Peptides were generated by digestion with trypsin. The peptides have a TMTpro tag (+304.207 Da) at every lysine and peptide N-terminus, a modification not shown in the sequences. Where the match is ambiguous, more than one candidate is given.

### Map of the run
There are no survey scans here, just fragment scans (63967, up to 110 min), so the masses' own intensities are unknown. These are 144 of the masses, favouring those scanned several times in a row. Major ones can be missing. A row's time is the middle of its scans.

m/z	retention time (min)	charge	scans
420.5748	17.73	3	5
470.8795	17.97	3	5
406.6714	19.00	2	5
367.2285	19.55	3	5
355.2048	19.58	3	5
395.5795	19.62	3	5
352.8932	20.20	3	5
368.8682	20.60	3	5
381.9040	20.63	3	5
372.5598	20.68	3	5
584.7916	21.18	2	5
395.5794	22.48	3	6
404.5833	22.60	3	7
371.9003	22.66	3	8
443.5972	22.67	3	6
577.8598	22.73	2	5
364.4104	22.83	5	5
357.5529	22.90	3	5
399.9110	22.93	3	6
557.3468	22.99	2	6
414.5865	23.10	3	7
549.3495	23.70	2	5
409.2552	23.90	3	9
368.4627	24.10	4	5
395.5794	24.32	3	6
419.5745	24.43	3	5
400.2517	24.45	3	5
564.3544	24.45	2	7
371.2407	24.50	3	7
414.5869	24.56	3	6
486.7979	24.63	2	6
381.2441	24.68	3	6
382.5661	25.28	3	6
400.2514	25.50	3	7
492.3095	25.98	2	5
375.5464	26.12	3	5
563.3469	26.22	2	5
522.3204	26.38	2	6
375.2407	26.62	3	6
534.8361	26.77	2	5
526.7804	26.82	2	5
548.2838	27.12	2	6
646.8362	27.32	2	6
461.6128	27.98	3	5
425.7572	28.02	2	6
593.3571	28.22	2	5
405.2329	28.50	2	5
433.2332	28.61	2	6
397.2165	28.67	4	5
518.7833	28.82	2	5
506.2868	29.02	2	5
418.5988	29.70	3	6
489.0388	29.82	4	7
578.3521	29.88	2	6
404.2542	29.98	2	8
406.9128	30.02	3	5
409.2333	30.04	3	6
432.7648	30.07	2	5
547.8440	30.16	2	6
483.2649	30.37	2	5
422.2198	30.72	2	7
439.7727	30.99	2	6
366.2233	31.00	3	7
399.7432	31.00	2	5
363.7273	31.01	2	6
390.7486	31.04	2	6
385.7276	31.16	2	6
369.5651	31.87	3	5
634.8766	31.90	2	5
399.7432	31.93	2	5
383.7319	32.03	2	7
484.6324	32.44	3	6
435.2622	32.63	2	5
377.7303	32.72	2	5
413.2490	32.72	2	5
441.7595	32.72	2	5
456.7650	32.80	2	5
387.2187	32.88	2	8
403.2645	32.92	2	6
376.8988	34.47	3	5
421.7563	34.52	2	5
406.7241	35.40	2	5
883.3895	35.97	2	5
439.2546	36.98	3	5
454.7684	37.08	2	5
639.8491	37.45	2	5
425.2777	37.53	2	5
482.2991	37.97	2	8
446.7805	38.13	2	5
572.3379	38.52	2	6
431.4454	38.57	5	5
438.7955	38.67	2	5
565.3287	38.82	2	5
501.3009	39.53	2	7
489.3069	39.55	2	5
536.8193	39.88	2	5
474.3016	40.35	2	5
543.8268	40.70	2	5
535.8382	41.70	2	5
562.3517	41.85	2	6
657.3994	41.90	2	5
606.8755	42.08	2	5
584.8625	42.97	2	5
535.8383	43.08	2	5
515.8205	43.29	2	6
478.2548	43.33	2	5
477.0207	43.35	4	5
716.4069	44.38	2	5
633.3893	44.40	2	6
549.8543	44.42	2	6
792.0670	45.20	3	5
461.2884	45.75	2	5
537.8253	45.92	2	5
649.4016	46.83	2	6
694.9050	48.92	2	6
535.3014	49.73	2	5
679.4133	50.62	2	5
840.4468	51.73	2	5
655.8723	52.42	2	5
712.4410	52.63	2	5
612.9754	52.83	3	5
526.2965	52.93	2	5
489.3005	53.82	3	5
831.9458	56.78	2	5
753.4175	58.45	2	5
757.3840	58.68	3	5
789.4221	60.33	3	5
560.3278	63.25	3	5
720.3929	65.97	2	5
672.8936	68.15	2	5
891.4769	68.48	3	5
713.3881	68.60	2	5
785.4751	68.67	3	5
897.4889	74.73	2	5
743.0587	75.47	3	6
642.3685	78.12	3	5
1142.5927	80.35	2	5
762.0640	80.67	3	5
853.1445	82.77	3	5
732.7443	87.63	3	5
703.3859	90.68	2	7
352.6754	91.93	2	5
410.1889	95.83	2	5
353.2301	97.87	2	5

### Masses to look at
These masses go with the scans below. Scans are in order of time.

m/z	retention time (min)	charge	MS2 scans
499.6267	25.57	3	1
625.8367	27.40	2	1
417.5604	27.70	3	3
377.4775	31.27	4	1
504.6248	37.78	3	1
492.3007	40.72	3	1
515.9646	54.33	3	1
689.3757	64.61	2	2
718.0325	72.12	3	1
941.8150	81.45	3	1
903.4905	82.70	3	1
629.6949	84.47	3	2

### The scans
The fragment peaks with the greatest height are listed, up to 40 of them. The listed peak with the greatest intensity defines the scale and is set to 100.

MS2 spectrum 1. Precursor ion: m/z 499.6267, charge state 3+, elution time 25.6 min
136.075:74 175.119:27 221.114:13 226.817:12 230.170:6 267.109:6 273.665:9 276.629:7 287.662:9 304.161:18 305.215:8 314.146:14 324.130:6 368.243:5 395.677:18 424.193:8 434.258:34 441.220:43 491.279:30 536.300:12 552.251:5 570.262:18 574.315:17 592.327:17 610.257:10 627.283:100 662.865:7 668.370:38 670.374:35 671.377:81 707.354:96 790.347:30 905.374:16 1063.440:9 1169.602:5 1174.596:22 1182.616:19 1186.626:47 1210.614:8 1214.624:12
Ions assigned: 175.12 (y1), 536.30 (b3), 305.22 (cleaved tag), 368.24 (y3++)
Assignment: SGSPEKQR
Match confidence: high
Probable co-eluting peptide: EGTDYGEHER, 3+, precursor 499.57. Ions: 304.16 (y2), 441.22 (y3), 491.28 (b2), 570.26 (y4), 592.33 (b3), 627.28 (y5), 707.35 (b4), 790.35 (y6), 905.37 (y7), 1063.44 (y9)

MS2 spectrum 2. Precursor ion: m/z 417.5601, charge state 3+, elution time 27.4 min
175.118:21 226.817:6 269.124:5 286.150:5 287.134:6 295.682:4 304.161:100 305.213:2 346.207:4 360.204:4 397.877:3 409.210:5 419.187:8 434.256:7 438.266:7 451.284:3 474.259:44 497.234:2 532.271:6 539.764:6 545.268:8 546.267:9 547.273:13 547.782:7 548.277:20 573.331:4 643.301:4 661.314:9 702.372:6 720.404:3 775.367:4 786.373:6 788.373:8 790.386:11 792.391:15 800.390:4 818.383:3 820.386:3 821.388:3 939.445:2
Ions assigned: 304.16 (y2), 474.26 (b5++), 175.12 (y1), 661.31 (y5), 419.19 (y3), 434.26 (b1), 287.13 (y2-NH3), 702.37 (b3-NH3), 532.27 (y4), 286.15 (y2-H2O), 409.21 (y6++), 643.30 (y5-H2O), 573.33 (b2-NH3), 360.20 (b3++), 295.68 (b2++), 800.39 (y6-NH3), 305.21 (cleaved tag)
Assignment: ERELDER
Match confidence: very high

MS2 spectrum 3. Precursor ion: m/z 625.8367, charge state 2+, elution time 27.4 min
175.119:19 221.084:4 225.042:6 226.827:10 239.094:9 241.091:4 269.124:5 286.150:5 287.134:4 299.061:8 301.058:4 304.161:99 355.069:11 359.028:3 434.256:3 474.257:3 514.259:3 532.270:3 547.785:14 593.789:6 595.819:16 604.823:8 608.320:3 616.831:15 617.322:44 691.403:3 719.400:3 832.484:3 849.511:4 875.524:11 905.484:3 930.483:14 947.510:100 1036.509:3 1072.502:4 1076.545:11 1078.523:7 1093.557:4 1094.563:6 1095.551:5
Same neutral mass as scan 2, at another charge and at about the same time. Shared peaks include that scan's b1, b5++, y1, y2 and y4.
Ions assigned: 947.51 (b5), 304.16 (y2), 617.32 (p-NH3++), 175.12 (y1), 616.83 (p-H2O++), 930.48 (b5-NH3), 1076.55 (b6), 286.15 (y2-H2O), 287.13 (y2-NH3), 474.26 (b5++), 719.40 (b3), 514.26 (y4-H2O), 532.27 (y4), 434.26 (b1), 691.40 (a3), 832.48 (b4)
Assignment: ERELDER
Match confidence: high

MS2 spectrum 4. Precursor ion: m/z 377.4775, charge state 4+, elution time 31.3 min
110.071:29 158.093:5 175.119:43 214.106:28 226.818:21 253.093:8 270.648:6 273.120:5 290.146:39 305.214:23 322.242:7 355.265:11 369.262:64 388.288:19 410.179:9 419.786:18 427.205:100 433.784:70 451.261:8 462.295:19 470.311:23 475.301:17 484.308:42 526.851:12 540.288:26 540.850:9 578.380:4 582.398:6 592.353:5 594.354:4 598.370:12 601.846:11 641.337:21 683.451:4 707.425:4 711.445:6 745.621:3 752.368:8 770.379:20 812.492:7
Ions assigned: 427.21 (y3), 433.78 (b2++), 369.26 (b1++), 175.12 (y1), 484.31 (b3++), 290.15 (y2), 110.07 (imm H), 214.11 (y3++), 540.29 (y4), 305.21 (cleaved tag), 641.34 (y5), 770.38 (y6), 475.30 (b3-H2O++), 540.85 (b4++), 410.18 (y3-NH3), 752.37 (y6-H2O), 253.09 (internal HD), 270.65 (y4++), 158.09 (y1-NH3), 273.12 (y2-NH3)
Assignment: KETLHDR
Match confidence: very high

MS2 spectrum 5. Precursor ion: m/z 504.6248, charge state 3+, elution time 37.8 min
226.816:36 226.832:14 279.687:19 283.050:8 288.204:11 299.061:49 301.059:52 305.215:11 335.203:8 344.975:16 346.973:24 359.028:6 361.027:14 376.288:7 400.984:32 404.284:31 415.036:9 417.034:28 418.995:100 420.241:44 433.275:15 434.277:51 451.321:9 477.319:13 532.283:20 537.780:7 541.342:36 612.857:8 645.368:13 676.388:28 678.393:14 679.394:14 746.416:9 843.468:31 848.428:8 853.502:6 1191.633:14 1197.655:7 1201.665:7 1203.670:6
Ions assigned: 541.34 (b2), 843.47 (y8), 404.28 (b1), 532.28 (y5), 645.37 (y6), 305.22 (cleaved tag), 746.42 (y7), 335.20 (b3++), 376.29 (a1)
Assignment: VHQPTLSAAQR
Match confidence: very high

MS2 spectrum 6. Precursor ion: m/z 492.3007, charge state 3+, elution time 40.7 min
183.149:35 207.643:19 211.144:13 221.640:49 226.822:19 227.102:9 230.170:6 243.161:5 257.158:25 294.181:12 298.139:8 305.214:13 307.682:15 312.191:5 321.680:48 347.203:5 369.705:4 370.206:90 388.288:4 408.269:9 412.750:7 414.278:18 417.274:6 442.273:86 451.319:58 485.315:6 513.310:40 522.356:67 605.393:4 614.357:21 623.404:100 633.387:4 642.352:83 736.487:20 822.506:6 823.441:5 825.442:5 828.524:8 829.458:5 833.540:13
Ions assigned: 623.40 (y3), 370.21 (b4++), 442.27 (b1), 642.35 (b3), 522.36 (y2), 451.32 (y1), 221.64 (b1++), 321.68 (b3++), 513.31 (b2), 183.15 (internal PL-CO), 257.16 (b2++), 614.36 (a3), 736.49 (y4), 414.28 (a1), 833.54 (y5), 211.14 (internal PL), 305.21 (cleaved tag), 294.18 (internal PLT-H2O), 408.27 (y5-H2O++), 227.10 (internal EP), 298.14 (internal AEP), 485.32 (a2), 417.27 (y5++), 312.19 (internal PLT), 605.39 (y3-H2O)
Assignment: HAEPLTAK
Match confidence: very high

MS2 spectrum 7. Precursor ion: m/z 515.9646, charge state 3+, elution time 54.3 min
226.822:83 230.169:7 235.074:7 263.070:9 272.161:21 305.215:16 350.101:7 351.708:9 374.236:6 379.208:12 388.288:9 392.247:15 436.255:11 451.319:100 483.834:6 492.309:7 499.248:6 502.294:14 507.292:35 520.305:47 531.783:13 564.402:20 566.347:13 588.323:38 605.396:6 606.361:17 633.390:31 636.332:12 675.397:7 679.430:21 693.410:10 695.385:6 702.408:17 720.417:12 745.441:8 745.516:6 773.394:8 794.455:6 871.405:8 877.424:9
Ions assigned: 451.32 (y1), 520.31 (b2), 633.39 (b3), 679.43 (y3), 564.40 (y2), 702.41 (b4-H2O), 305.22 (cleaved tag), 392.25 (b1), 502.29 (b2-H2O), 720.42 (b4), 263.07 (internal M[Oxidation]D), 235.07 (internal SM[Oxidation]), 350.10 (internal SM[Oxidation]D), 492.31 (a2), 605.40 (a3)
Assignment: SQLSM[Oxidation]DLK
Match confidence: very high

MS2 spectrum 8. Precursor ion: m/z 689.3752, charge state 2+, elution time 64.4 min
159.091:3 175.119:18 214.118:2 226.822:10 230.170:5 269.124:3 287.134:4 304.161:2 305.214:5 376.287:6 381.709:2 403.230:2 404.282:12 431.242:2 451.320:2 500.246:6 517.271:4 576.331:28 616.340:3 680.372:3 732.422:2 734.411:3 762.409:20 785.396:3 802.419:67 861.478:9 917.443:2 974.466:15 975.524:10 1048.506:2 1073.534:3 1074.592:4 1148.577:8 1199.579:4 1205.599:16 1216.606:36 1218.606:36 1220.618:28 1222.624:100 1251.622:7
Ions assigned: 802.42 (y6), 576.33 (b3), 762.41 (b4), 175.12 (y1), 974.47 (y8), 404.28 (b1), 975.52 (b6), 861.48 (b5), 376.29 (a1), 500.25 (y4-NH3), 305.21 (cleaved tag), 517.27 (y4), 287.13 (y2-NH3), 1074.59 (b7), 159.09 (imm W), 616.34 (y5), 734.41 (a4), 680.37 (p-H2O++), 785.40 (y6-NH3), 214.12 (internal VN), 403.23 (y3), 917.44 (y7), 304.16 (y2)
Assignment: VGDWVNVER
Match confidence: very high

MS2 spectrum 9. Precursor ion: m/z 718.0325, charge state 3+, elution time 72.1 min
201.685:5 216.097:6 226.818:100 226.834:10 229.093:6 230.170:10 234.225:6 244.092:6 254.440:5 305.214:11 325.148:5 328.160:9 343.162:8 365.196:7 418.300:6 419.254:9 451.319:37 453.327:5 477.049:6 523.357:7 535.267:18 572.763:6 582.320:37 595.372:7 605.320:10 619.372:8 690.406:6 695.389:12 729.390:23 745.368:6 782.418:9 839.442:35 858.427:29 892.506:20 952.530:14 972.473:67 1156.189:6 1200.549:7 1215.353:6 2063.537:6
Ions assigned: 972.47 (b5), 582.32 (b2), 451.32 (y1), 839.44 (y5), 858.43 (b4), 729.39 (b3), 952.53 (y6), 695.39 (y3), 305.21 (cleaved tag), 782.42 (y4), 419.25 (b1), 1200.55 (b7), 244.09 (internal EN), 216.10 (internal EN-CO)
Assignment: NYFENPMIGSDQ[Deamidated]K
Match confidence: very high

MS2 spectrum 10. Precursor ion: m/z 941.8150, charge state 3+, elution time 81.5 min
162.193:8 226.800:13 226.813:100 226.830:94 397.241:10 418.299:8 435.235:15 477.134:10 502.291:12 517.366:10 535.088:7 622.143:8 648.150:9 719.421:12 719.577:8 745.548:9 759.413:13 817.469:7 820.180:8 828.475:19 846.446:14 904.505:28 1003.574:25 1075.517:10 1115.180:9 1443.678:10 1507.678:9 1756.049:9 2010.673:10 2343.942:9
Ions assigned: 904.51 (b6), 1003.57 (b7), 435.24 (y3), 846.45 (y7), 759.41 (y6), 719.42 (b4), 517.37 (b2), 1075.52 (y10), 1443.68 (y14-CH4SO), 1507.68 (y14), 418.30 (b1)
Assignment: IVSDGQVQALGDLM[Oxidation]GGDSPLNPYR picked at isotope +1
Match confidence: high

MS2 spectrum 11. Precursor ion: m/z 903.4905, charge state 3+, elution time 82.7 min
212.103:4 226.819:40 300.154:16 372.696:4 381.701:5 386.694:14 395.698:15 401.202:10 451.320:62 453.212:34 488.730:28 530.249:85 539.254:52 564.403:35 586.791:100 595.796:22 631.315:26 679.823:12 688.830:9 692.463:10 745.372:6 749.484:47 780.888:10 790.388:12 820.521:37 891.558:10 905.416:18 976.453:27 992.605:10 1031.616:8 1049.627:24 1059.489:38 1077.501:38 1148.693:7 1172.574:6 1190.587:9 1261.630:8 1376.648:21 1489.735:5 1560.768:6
Ions assigned: 451.32 (y1), 749.48 (y4), 1077.50 (b8), 1059.49 (b8-H2O), 820.52 (y5), 564.40 (y2), 976.45 (b7), 1049.63 (y8), 1376.65 (b11), 905.42 (b6), 300.15 (internal IAD), 790.39 (b5), 401.20 (internal DATI), 692.46 (y3), 891.56 (y6), 992.61 (y7), 1190.59 (b9), 1031.62 (y8-H2O), 1261.63 (b10), 1148.69 (y9), 1172.57 (b9-H2O), 1560.77 (b13), 1489.74 (b12)
Assignment: SGET[Dehydrated]EDATIADLAVGTAAGQIK
Match confidence: very low
Alternative assignments: S[Dehydrated]GETEDATIADLAVGTAAGQIK (very low); SGE[Dehydrated]TEDATIADLAVGTAAGQIK (very low); SGETE[Dehydrated]DATIADLAVGTAAGQIK (very low)
Too few site-determining ions to place the modification firmly.

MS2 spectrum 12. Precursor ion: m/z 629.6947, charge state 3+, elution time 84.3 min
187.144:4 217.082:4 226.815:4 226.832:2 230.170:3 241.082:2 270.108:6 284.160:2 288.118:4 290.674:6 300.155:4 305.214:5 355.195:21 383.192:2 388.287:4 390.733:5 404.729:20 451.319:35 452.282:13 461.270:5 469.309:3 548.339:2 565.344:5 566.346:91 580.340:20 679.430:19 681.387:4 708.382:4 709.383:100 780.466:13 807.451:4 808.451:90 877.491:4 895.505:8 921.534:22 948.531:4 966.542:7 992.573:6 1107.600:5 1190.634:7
Ions assigned: 709.38 (b3), 566.35 (y2), 808.45 (b4), 451.32 (y1), 921.53 (b5), 580.34 (b2), 679.43 (y3), 452.28 (b1), 895.51 (y5), 966.54 (y6), 1190.63 (b8-H2O), 270.11 (internal ADT-H2O), 992.57 (b6), 305.21 (cleaved tag), 1107.60 (b7), 877.49 (y5-H2O), 681.39 (a3), 217.08 (internal DT), 288.12 (internal ADT), 948.53 (y6-H2O), 300.16 (internal IAD), 548.34 (y2-H2O)
Assignment: FQEVIADTIDK
Match confidence: very high

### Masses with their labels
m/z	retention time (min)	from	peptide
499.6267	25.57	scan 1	SGSPEKQR
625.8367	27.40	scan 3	ERELDER
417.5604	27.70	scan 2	ERELDER
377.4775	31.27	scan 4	KETLHDR
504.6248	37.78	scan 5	VHQPTLSAAQR
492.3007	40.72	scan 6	HAEPLTAK
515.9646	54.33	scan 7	SQLSM[Oxidation]DLK
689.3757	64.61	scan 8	VGDWVNVER
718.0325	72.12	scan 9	NYFENPMIGSDQ[Deamidated]K
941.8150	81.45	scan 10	IVSDGQVQALGDLM[Oxidation]GGDSPLNPYR picked at isotope +1
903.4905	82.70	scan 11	SGET[Dehydrated]EDATIADLAVGTAAGQIK (site uncertain)
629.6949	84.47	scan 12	FQEVIADTIDK